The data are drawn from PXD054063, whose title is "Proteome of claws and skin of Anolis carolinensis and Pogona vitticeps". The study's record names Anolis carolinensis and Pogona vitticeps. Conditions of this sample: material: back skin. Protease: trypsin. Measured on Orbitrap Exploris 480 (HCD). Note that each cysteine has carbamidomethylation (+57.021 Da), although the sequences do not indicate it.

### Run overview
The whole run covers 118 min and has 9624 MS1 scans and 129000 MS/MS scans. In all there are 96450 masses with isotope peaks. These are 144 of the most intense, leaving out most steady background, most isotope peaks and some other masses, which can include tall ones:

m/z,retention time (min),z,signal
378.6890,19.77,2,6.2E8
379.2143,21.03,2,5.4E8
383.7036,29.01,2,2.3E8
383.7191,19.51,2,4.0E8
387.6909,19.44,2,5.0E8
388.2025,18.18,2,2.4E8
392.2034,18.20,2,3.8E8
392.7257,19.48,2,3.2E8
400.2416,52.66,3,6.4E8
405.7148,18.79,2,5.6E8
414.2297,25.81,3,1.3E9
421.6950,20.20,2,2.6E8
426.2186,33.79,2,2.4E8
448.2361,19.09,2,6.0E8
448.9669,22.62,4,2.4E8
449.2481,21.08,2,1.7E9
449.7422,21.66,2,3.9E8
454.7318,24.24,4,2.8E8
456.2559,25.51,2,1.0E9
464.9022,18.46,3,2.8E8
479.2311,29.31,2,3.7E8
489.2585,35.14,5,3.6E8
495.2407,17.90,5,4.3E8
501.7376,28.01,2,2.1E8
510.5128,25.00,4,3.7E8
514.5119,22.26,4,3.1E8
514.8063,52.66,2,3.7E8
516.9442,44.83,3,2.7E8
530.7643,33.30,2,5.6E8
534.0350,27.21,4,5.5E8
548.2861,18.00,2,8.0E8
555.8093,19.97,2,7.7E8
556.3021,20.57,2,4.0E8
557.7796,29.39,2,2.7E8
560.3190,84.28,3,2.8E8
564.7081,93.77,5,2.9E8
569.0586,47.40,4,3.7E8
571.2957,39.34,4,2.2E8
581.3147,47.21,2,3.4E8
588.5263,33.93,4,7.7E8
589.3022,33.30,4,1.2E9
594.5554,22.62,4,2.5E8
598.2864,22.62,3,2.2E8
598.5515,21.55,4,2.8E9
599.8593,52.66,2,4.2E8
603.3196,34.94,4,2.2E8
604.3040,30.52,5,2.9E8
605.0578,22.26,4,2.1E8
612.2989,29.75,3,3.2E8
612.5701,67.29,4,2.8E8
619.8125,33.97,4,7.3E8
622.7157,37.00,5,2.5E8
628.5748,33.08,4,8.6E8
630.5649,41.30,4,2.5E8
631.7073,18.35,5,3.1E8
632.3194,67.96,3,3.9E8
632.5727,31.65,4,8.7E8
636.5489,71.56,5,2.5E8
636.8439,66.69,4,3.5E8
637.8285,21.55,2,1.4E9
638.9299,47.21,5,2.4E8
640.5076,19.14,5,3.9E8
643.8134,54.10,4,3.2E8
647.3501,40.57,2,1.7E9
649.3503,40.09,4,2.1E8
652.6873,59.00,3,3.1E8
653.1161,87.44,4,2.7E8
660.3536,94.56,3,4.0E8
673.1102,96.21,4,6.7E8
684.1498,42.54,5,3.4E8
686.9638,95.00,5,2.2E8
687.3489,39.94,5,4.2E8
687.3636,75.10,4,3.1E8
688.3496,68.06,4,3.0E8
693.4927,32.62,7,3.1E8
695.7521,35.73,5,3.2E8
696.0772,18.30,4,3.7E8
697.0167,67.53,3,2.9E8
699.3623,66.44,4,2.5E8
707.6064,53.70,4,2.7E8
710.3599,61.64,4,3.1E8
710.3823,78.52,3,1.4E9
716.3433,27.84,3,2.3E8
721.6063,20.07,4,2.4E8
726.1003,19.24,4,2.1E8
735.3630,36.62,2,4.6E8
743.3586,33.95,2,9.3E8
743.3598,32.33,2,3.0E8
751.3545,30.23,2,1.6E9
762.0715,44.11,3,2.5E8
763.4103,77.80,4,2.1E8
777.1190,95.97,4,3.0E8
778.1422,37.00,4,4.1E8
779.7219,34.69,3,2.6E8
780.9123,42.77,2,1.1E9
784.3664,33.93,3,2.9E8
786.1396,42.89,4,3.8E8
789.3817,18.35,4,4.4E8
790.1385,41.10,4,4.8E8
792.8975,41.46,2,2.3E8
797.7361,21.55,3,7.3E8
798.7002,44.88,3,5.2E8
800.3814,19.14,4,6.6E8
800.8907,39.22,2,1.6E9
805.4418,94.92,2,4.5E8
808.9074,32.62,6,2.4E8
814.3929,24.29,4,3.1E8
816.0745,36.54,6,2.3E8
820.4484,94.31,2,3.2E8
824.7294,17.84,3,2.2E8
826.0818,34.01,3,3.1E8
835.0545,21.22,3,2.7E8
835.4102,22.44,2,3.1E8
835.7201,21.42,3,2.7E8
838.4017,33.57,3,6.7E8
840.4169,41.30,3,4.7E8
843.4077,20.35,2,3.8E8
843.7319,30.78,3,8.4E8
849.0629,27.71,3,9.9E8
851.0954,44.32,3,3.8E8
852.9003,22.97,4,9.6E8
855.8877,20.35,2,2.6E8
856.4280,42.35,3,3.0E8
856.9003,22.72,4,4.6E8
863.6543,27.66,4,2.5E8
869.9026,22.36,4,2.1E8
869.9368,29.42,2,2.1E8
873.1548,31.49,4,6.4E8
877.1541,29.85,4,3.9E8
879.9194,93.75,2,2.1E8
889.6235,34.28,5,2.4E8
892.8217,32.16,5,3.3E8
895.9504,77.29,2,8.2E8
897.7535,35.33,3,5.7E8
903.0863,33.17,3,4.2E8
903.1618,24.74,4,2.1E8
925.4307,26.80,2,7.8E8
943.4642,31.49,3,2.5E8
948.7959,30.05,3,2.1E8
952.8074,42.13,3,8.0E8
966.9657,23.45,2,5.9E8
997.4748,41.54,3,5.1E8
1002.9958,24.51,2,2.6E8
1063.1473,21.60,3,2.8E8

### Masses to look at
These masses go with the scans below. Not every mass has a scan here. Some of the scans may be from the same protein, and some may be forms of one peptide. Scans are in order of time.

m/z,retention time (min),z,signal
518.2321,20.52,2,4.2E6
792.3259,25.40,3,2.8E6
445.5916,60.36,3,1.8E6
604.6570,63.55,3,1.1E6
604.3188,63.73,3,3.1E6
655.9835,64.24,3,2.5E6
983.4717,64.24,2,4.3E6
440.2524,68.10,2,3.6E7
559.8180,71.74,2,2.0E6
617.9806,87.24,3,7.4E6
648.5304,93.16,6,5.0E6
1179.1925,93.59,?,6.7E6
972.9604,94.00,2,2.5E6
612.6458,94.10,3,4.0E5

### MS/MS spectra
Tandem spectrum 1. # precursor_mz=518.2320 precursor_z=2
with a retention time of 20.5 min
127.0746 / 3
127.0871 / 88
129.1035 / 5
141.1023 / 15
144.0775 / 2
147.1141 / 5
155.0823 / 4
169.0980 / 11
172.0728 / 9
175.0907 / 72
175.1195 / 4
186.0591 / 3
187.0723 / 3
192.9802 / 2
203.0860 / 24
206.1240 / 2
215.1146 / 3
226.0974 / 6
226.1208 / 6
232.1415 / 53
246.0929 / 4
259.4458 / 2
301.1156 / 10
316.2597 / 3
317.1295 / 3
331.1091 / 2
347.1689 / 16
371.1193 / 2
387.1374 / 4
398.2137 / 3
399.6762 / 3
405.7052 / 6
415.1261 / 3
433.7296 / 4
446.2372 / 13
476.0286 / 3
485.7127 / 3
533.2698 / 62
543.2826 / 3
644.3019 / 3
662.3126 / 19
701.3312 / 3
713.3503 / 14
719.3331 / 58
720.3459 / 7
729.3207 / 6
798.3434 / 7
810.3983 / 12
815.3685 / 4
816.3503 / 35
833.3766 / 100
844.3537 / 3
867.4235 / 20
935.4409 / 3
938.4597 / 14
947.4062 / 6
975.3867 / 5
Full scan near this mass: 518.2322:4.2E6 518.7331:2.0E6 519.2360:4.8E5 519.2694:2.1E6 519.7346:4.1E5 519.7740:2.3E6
Explained peaks: 175.1195 [y(1)] | 232.1415 [y(2)] | 347.1689 [y(3)] | 446.2372 [y(4)] | 533.2698 [y(5)] | 662.3126 [y(6)] | 719.3331 [y(7)] | 833.3766 [y(8)] | 203.0860 [b(2)] | 317.1295 [b(3)] | 215.1146 [y(2)-NH3] | 644.3019 [y(6)-H2O] | 815.3685 [y(8)-H2O] | 816.3503 [y(8)-NH3] | 175.0907 [a(2)] | 144.0775 [int. NG-CO] | 172.0728 [int. NG] | 187.0723 [int. GE] | 246.0929 [int. MN] | 301.1156 [int. NGE]
Rank 1: AMNGESVDGR (99%)
Protein: RNA-binding protein 3 (LOC110081131, A0A6J0TXJ0)

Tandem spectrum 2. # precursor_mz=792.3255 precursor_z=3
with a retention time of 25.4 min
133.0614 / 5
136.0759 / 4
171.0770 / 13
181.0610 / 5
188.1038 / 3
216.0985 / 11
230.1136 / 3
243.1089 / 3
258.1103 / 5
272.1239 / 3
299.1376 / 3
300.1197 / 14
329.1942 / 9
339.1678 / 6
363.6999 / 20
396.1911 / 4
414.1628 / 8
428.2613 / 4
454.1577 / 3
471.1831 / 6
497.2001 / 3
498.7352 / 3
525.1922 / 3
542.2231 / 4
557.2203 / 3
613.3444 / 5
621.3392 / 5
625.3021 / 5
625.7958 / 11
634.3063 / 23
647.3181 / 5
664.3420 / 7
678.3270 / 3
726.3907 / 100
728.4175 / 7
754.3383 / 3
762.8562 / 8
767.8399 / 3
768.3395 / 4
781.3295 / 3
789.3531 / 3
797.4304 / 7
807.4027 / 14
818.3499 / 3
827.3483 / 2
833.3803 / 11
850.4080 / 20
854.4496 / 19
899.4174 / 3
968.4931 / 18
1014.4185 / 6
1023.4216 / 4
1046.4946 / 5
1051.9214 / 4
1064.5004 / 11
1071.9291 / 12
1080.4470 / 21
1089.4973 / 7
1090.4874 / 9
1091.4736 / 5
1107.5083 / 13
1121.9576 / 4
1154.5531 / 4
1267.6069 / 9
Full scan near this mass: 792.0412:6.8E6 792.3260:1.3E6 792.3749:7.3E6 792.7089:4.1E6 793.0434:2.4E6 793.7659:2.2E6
Explained peaks: 133.0614 [y(1)] | 525.1922 [y(4)] | 827.3483 [y(14)++] | 1023.4216 [y(17)++] | 1051.9214 [y(18)++] | 1080.4470 [y(19)++] | 216.0985 [b(2)] | 1121.9576 [b(20)++] | 471.1831 [y(7)-H2O++] | 818.3499 [y(14)-H2O++] | 1014.4185 [y(17)-H2O++] | 1071.9291 [y(19)-NH3++] | 781.3295 [b(15)-H2O++] | 188.1038 [a(2)] | 136.0759 [imm Y]
Rank 1: SQGGYNDRYSSGGSYRDNYDN (90%)
Protein: RNA-binding protein 3 (LOC110081131, A0A6J0TXJ0)

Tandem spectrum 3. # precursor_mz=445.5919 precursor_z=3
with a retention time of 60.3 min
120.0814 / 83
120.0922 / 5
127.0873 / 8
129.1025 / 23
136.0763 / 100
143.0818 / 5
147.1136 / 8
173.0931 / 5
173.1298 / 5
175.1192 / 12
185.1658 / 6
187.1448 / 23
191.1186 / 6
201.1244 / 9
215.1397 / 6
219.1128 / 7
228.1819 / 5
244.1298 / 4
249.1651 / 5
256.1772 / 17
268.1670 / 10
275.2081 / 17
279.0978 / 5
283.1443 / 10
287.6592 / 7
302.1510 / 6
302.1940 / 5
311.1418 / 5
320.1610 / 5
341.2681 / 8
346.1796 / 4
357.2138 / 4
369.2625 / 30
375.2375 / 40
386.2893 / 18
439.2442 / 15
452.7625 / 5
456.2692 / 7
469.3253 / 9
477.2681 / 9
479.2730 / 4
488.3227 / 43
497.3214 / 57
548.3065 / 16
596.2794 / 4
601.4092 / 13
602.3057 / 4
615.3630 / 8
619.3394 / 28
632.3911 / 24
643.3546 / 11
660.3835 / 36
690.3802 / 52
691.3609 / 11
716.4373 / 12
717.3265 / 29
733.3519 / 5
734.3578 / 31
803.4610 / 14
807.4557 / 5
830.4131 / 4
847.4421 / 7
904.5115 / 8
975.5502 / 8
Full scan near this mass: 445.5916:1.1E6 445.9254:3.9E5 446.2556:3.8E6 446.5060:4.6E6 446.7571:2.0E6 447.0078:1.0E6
Explained peaks: 175.1192 [y(1)] | 375.2375 [y(3)] | 488.3227 [y(4)] | 601.4092 [y(5)] | 716.4373 [y(6)] | 456.2692 [b(3)] | 619.3394 [b(4)] | 734.3578 [b(5)] | 847.4421 [b(6)] | 439.2442 [b(3)-NH3] | 602.3057 [b(4)-NH3] | 717.3265 [b(5)-NH3] | 830.4131 [b(6)-NH3] | 136.0763 [imm Y]
Rank 1: RQK[Carbamyl]YDILSLR (60%) or [Carbamyl]-RQKYDILSLR (25%)
Protein: Troponin T3, fast skeletal type (TNNT3, G1KJ68, Anolis carolinensis)

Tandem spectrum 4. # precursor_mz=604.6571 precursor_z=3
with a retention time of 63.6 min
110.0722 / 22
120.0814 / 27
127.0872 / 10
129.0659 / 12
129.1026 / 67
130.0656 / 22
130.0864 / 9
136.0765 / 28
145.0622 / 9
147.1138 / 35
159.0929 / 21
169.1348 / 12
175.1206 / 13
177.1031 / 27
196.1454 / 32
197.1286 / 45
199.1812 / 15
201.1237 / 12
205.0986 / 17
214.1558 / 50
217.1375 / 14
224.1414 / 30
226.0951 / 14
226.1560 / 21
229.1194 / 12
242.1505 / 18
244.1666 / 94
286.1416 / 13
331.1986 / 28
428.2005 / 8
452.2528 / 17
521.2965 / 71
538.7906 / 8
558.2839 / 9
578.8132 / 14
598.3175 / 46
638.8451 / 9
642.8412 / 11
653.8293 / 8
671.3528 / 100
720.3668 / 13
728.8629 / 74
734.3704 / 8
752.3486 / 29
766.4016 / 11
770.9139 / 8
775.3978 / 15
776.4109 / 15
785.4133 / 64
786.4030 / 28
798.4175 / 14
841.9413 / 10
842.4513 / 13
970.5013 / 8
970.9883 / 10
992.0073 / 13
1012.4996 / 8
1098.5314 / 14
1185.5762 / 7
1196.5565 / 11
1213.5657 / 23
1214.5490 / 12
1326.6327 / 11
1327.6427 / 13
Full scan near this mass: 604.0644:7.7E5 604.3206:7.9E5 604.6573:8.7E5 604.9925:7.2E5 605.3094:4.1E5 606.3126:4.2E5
Explained peaks: 147.1138 [y(1)] | 244.1666 [y(2)] | 331.1986 [y(3)] | 671.3528 [y(6)] | 521.2965 [y(9)++] | 578.8132 [y(10)++] | 642.8412 [y(11)++] | 728.8629 [y(13)++] | 785.4133 [y(14)++] | 841.9413 [y(15)++] | 242.1505 [b(2)] | 129.1026 [y(1)-H2O] | 130.0864 [y(1)-NH3] | 226.1560 [y(2)-H2O] | 224.1414 [b(2)-H2O] | 452.2528 [b(4)-H2O] | 775.3978 [b(14)-H2O++] | 214.1558 [a(2)] | 598.3175 [parent-H2O+++] | 201.1237 [int. LD-CO] | 229.1194 [int. LD] | 286.1416 [int. LDG] | 159.0929 [imm W]
Rank 1: QLLDGQDTRLPGWSPK with an M+1 precursor (99%)
Protein: Keratin, type I cytoskeletal 19-like (LOC110074850, A0ABM5GRU0) (or a close relative)

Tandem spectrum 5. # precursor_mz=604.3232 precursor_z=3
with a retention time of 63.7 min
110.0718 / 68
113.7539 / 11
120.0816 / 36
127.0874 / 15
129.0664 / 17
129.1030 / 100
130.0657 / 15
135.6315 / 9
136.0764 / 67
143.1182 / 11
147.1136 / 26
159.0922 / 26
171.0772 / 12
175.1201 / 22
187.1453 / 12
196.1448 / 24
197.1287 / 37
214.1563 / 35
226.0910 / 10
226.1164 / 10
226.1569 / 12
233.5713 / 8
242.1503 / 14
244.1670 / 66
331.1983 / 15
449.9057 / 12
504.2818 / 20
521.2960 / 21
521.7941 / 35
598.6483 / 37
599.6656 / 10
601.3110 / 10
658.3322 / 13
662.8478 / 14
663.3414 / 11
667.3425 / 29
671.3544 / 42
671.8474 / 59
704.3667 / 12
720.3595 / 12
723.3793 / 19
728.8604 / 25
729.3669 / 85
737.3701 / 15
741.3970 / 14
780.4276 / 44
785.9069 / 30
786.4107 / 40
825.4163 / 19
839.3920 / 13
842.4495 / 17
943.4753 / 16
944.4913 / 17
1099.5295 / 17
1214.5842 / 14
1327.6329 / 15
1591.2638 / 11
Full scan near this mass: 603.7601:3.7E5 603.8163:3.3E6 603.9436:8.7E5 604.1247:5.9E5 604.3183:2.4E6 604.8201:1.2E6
Explained peaks: 147.1136 [y(1)] | 244.1670 [y(2)] | 331.1983 [y(3)] | 671.3544 [y(6)] | 521.2960 [y(9)++] | 728.8604 [y(13)++] | 242.1503 [b(2)] | 129.1030 [y(1)-H2O] | 226.1569 [y(2)-H2O] | 662.8478 [y(12)-NH3++] | 720.3595 [y(13)-NH3++] | 214.1563 [a(2)] | 598.6483 [parent-NH3+++] | 159.0922 [imm W]
Rank 1: QLLDGQDTRLPGWSPK (90%)
Protein: Keratin, type I cytoskeletal 19-like (LOC110074850, A0ABM5GRU0) (or a close relative)

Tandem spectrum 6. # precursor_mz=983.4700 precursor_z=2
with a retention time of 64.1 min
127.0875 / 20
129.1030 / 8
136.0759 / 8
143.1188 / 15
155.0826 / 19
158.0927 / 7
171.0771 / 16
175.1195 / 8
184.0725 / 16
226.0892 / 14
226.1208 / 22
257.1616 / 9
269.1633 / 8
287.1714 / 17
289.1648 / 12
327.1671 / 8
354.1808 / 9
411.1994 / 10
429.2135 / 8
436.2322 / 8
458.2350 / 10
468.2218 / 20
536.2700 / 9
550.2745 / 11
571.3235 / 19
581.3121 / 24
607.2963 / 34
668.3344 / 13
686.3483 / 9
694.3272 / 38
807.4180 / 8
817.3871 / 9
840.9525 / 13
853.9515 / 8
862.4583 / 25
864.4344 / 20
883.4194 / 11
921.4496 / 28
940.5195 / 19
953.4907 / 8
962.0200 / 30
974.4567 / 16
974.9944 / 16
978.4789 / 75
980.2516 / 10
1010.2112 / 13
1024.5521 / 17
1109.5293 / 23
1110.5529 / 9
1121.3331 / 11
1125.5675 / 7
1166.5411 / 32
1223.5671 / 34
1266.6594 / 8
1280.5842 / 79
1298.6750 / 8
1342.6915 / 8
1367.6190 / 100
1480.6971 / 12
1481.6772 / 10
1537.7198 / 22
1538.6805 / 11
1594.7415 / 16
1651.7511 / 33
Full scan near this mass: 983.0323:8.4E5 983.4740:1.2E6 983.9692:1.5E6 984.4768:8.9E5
Explained peaks: 175.1195 [y(1)] | 289.1648 [y(3)] | 436.2322 [y(4)] | 550.2745 [y(6)] | 607.2963 [y(7)] | 694.3272 [y(8)] | 807.4180 [y(9)] | 864.4344 [y(10)] | 921.4496 [y(11)] | 978.4789 [y(12)] | 1109.5293 [y(13)] | 1166.5411 [y(14)] | 1223.5671 [y(15)] | 1280.5842 [y(16)] | 1367.6190 [y(17)] | 1480.6971 [y(18)] | 1537.7198 [y(19)] | 1594.7415 [y(20)] | 1651.7511 [y(21)] | 429.2135 [b(6)] | 686.3483 [b(9)] | 158.0927 [y(1)-NH3] | 817.3871 [y(21)-H2O++] | 184.0725 [b(3)-H2O] | 354.1808 [b(5)-H2O] | 411.1994 [b(6)-H2O] | 468.2218 [b(7)-H2O] | 581.3121 [b(8)-H2O] | 668.3344 [b(9)-H2O] | 974.4567 [parent-H2O++]
Rank 1: GSGLGGGLSGGGMGGGLSGGGFGGR (99%)
Protein: Filaggrin-2 (FLG2, A0ABM5F4W1)

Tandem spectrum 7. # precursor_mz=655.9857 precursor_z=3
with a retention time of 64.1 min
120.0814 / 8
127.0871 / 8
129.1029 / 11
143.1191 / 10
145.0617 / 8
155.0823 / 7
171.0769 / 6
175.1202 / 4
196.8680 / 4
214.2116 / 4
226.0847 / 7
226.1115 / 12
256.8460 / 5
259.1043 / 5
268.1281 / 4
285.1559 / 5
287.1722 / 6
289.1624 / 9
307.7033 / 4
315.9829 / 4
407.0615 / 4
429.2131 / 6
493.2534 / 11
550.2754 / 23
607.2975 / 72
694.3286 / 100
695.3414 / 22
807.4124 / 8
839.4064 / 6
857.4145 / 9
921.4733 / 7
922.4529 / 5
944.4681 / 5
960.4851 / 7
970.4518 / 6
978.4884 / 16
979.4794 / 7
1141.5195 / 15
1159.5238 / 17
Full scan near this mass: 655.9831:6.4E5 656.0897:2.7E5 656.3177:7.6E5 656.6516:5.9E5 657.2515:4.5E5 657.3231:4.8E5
Same neutral mass as scan 6, at another charge and at about the same time. Shared peaks include scan 6's b(6), y(1), y(3), y(6), y(7), y(8), y(9) and y(12).
Explained peaks: 175.1202 [y(1)] | 289.1624 [y(3)] | 493.2534 [y(5)] | 550.2754 [y(6)] | 607.2975 [y(7)] | 694.3286 [y(8)] | 807.4124 [y(9)] | 978.4884 [y(12)] | 145.0617 [b(2)] | 429.2131 [b(6)] | 857.4145 [b(12)] | 1159.5238 [b(16)] | 839.4064 [b(12)-H2O] | 970.4518 [b(13)-H2O] | 1141.5195 [b(16)-H2O] | 259.1043 [int. SGGG] | 285.1559 [int. GLGG] | 120.0814 [imm F]
Rank 1: GSGLGGGLSGGGMGGGLSGGGFGGR (90%)
Protein: Filaggrin-2 (FLG2, A0ABM5F4W1)

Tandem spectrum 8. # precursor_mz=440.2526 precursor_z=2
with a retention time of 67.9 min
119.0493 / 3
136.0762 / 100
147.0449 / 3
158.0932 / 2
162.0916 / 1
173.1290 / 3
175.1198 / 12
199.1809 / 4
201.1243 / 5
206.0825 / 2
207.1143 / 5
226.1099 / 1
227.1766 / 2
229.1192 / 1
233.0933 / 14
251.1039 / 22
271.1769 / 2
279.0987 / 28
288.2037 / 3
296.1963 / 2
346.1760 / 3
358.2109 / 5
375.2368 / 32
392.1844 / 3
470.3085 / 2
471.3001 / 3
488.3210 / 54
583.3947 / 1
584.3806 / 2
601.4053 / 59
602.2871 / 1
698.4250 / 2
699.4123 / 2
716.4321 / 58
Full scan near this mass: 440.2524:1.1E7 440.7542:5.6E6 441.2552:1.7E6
Explained peaks: 175.1198 [y(1)] | 288.2037 [y(2)] | 375.2368 [y(3)] | 488.3210 [y(4)] | 601.4053 [y(5)] | 716.4321 [y(6)] | 279.0987 [b(2)] | 392.1844 [b(3)] | 158.0932 [y(1)-NH3] | 271.1769 [y(2)-NH3] | 358.2109 [y(3)-NH3] | 470.3085 [y(4)-H2O] | 583.3947 [y(5)-H2O] | 584.3806 [y(5)-NH3] | 698.4250 [y(6)-H2O] | 699.4123 [y(6)-NH3] | 251.1039 [a(2)] | 173.1290 [int. LS-CO] | 199.1809 [int. IL-CO] | 201.1243 [int. LS] | 227.1766 [int. IL] | 229.1192 [int. DI] | 136.0762 [imm Y]
Rank 1: YDILSLR (99%)
Protein: Troponin T3, fast skeletal type (TNNT3, G1KJ68, Anolis carolinensis)

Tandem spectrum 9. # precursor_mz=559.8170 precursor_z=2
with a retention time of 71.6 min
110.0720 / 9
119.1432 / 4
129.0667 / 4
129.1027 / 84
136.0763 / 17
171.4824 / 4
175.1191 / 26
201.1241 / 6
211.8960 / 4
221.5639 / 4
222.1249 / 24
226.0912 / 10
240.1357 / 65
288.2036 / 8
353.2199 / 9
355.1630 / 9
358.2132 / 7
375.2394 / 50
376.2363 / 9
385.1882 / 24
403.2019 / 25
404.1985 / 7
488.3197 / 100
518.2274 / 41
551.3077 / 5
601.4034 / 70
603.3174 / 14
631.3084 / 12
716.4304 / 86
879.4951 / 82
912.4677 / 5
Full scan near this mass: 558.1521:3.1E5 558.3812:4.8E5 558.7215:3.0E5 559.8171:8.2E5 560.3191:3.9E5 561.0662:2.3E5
Compared with scan 8, this peptide measures about 239.13 Da heavier. Shared peaks include that scan's y(1), y(2), y(3), y(4), y(5) and y(6). Moved by the same mass: scan 8's b(2) to 518.2274 (b(4) here), b(3) to 631.3084 (b(5) here).
Explained peaks: 175.1191 [y(1)] | 288.2036 [y(2)] | 375.2394 [y(3)] | 488.3197 [y(4)] | 601.4034 [y(5)] | 716.4304 [y(6)] | 879.4951 [y(7)] | 240.1357 [b(2)] | 403.2019 [b(3)] | 518.2274 [b(4)] | 631.3084 [b(5)] | 358.2132 [y(3)-NH3] | 222.1249 [b(2)-H2O] | 385.1882 [b(3)-H2O] | 603.3174 [a(5)] | 551.3077 [parent-NH3++] | 201.1241 [int. LS] | 136.0763 [imm Y]
Rank 1: [Gln->pyro-Glu]-QKYDILSLR (99%)
Protein: Troponin T3, fast skeletal type (TNNT3, G1KJ68, Anolis carolinensis)

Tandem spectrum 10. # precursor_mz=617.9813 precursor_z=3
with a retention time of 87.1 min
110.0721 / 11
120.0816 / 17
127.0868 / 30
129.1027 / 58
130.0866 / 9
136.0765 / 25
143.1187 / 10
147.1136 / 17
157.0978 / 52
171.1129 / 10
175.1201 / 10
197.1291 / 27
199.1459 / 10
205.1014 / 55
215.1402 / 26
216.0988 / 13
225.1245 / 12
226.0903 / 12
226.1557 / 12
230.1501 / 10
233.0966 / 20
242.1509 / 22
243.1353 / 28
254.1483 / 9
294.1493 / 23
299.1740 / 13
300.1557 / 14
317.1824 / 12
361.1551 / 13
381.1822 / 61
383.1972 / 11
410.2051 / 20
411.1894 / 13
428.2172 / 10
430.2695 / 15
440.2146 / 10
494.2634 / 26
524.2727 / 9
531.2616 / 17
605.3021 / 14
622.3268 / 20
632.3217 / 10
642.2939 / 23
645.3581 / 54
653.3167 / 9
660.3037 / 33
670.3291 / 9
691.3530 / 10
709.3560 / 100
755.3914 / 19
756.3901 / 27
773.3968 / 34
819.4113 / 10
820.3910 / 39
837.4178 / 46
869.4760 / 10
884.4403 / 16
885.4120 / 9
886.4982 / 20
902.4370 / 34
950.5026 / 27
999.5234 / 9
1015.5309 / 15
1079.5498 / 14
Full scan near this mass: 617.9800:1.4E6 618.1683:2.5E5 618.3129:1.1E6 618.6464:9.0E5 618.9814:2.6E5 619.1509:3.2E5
Explained peaks: 147.1136 [y(1)] | 294.1493 [y(2)] | 381.1822 [y(3)] | 494.2634 [y(4)] | 622.3268 [y(5)] | 709.3560 [y(6)] | 837.4178 [y(7)] | 950.5026 [y(8)] | 1079.5498 [y(9)] | 233.0966 [b(2)] | 361.1551 [b(3)] | 531.2616 [b(5)] | 660.3037 [b(6)] | 773.3968 [b(7)] | 902.4370 [b(8)] | 1015.5309 [b(9)] | 129.1027 [y(1)-H2O] | 130.0866 [y(1)-NH3] | 230.1501 [y(2)-CH4SO] | 317.1824 [y(3)-CH4SO] | 430.2695 [y(4)-CH4SO] | 605.3021 [y(5)-NH3] | 645.3581 [y(6)-CH4SO] | 691.3530 [y(6)-H2O] | 819.4113 [y(7)-H2O] | 820.3910 [y(7)-NH3] | 410.2051 [y(7)-H2O++] | 886.4982 [y(8)-CH4SO] | 642.2939 [b(6)-H2O] | 885.4120 [b(8)-NH3] | 205.1014 [a(2)] | 143.1187 [int. GL-CO] | 171.1129 [int. GL] | 215.1402 [int. LE-CO] | 216.0988 [int. QS] | 225.1245 [int. LE-H2O] | 242.1509 [int. LQ] | 243.1353 [int. LE] | 299.1740 [int. QGL] | 300.1557 [int. GLE] | 428.2172 [int. QGLE]
Rank 1: TMQGLEIELQSQLSM[Oxidation]K (99%)
Protein: Keratin, type I cytoskeletal 19-like (LOC110074850, A0ABM5GRU0) (or a close relative)

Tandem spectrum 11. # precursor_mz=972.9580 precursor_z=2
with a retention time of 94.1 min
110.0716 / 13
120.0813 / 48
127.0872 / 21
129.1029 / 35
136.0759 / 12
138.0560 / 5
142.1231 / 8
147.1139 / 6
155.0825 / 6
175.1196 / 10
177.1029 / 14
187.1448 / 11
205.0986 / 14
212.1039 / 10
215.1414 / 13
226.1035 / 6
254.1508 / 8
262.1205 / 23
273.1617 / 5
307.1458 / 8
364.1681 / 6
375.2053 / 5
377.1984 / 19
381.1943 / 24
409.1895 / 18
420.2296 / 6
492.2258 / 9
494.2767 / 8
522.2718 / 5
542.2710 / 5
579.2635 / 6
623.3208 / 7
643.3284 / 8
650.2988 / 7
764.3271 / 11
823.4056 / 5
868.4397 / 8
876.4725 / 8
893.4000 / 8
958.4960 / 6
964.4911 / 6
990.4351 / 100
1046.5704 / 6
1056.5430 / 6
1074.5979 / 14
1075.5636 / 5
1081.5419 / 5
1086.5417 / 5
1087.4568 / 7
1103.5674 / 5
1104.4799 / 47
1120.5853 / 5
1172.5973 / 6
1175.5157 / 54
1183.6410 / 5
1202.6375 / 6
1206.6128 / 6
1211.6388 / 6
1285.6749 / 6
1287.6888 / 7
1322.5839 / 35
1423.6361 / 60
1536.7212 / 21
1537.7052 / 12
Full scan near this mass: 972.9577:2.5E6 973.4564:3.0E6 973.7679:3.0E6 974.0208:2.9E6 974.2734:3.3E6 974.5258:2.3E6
Explained peaks: 175.1196 [y(1)] | 377.1984 [y(3)] | 492.2258 [y(4)] | 579.2635 [y(5)] | 650.2988 [y(6)] | 990.4351 [y(9)] | 1104.4799 [y(10)] | 1175.5157 [y(11)] | 1322.5839 [y(12)] | 1423.6361 [y(13)] | 1536.7212 [y(14)] | 205.0986 [b(2)] | 262.1205 [b(3)] | 409.1895 [b(4)] | 522.2718 [b(5)] | 623.3208 [b(6)] | 1087.4568 [y(10)-NH3] | 177.1029 [a(2)] | 381.1943 [a(4)] | 494.2767 [a(5)] | 187.1448 [int. IT-CO] | 212.1039 [int. NP] | 215.1414 [int. IT] | 120.0813 [imm F]
Rank 1: GFGFITFANPENASDAMR (99%)
Protein: RNA-binding protein 3 (LOC110081131, A0A6J0TXJ0)

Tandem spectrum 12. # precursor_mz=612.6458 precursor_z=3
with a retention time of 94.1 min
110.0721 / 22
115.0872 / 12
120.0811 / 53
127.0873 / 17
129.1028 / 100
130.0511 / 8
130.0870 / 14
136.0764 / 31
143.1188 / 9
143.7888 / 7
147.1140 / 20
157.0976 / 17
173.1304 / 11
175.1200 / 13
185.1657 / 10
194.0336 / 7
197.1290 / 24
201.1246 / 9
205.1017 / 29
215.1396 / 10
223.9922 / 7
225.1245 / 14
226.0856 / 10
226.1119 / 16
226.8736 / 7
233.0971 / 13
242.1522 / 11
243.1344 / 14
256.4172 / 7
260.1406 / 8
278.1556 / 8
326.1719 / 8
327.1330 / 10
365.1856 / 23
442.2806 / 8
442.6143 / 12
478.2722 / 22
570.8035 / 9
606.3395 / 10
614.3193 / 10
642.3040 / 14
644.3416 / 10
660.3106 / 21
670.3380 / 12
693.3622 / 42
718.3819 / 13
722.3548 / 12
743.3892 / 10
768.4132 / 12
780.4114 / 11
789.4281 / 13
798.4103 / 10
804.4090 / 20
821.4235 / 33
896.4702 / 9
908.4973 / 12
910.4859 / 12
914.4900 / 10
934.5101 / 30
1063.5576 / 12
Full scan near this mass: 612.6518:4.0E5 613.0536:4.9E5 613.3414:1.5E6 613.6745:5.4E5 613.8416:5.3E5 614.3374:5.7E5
Against scan 10, the neutral mass is about 16.01 Da lighter. Shared peaks include scan 10's b(2), b(6) and y(1). Moved by the same mass: scan 10's y(3) to 365.1856, y(6) to 693.3622, y(7) to 821.4235, y(8) to 934.5101, y(9) to 1063.5576.
Explained peaks: 147.1140 [y(1)] | 278.1556 [y(2)] | 365.1856 [y(3)] | 478.2722 [y(4)] | 606.3395 [y(5)] | 693.3622 [y(6)] | 821.4235 [y(7)] | 934.5101 [y(8)] | 1063.5576 [y(9)] | 233.0971 [b(2)] | 660.3106 [b(6)] | 129.1028 [y(1)-H2O] | 130.0870 [y(1)-NH3] | 804.4090 [y(7)-NH3] | 644.3416 [y(11)-H2O++] | 642.3040 [b(6)-H2O] | 205.1017 [a(2)]
Rank 1: TMQGLEIELQSQLSMK (99%)
Protein: Keratin, type I cytoskeletal 19-like (LOC110074850, A0ABM5GRU0) (or a close relative)

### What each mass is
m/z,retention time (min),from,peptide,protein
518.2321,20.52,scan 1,AMNGESVDGR,RNA-binding protein 3 (A0A6J0TXJ0)
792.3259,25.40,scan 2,SQGGYNDRYSSGGSYRDNYDN,RNA-binding protein 3 (A0A6J0TXJ0)
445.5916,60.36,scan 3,RQK[Carbamyl]YDILSLR (site uncertain),TNNT3
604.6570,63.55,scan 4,QLLDGQDTRLPGWSPK with an M+1 precursor,"Keratin, type I cytoskeletal 19-like (A0ABM5GRU0) (or a close relative)"
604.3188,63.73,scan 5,QLLDGQDTRLPGWSPK,"Keratin, type I cytoskeletal 19-like (A0ABM5GRU0) (or a close relative)"
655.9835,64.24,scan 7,GSGLGGGLSGGGMGGGLSGGGFGGR,FLG2
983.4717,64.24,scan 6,GSGLGGGLSGGGMGGGLSGGGFGGR,FLG2
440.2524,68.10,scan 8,YDILSLR,TNNT3
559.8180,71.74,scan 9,[Gln->pyro-Glu]-QKYDILSLR,TNNT3
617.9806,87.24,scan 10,TMQGLEIELQSQLSM[Oxidation]K,"Keratin, type I cytoskeletal 19-like (A0ABM5GRU0) (or a close relative)"
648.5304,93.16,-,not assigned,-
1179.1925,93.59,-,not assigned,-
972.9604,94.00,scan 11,GFGFITFANPENASDAMR,RNA-binding protein 3 (A0A6J0TXJ0)
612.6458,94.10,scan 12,TMQGLEIELQSQLSMK,"Keratin, type I cytoskeletal 19-like (A0ABM5GRU0) (or a close relative)"

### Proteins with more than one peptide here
- Scans 1, 2 and 11: 3 peptides of RNA-binding protein 3 (LOC110081131, A0A6J0TXJ0). These scans cover residues 48-75 and 132-152 of its 152 residues.
- Scans 3, 8 and 9: 3 peptides of Troponin T3, fast skeletal type (TNNT3, G1KJ68, Anolis carolinensis). These scans cover residues 220-229 of its 253 residues.
- Scans 4, 5, 10 and 12: 2 peptides of Keratin, type I cytoskeletal 19-like (LOC110074850, A0ABM5GRU0). These scans cover residues 373-388 and 453-468 of its 518 residues.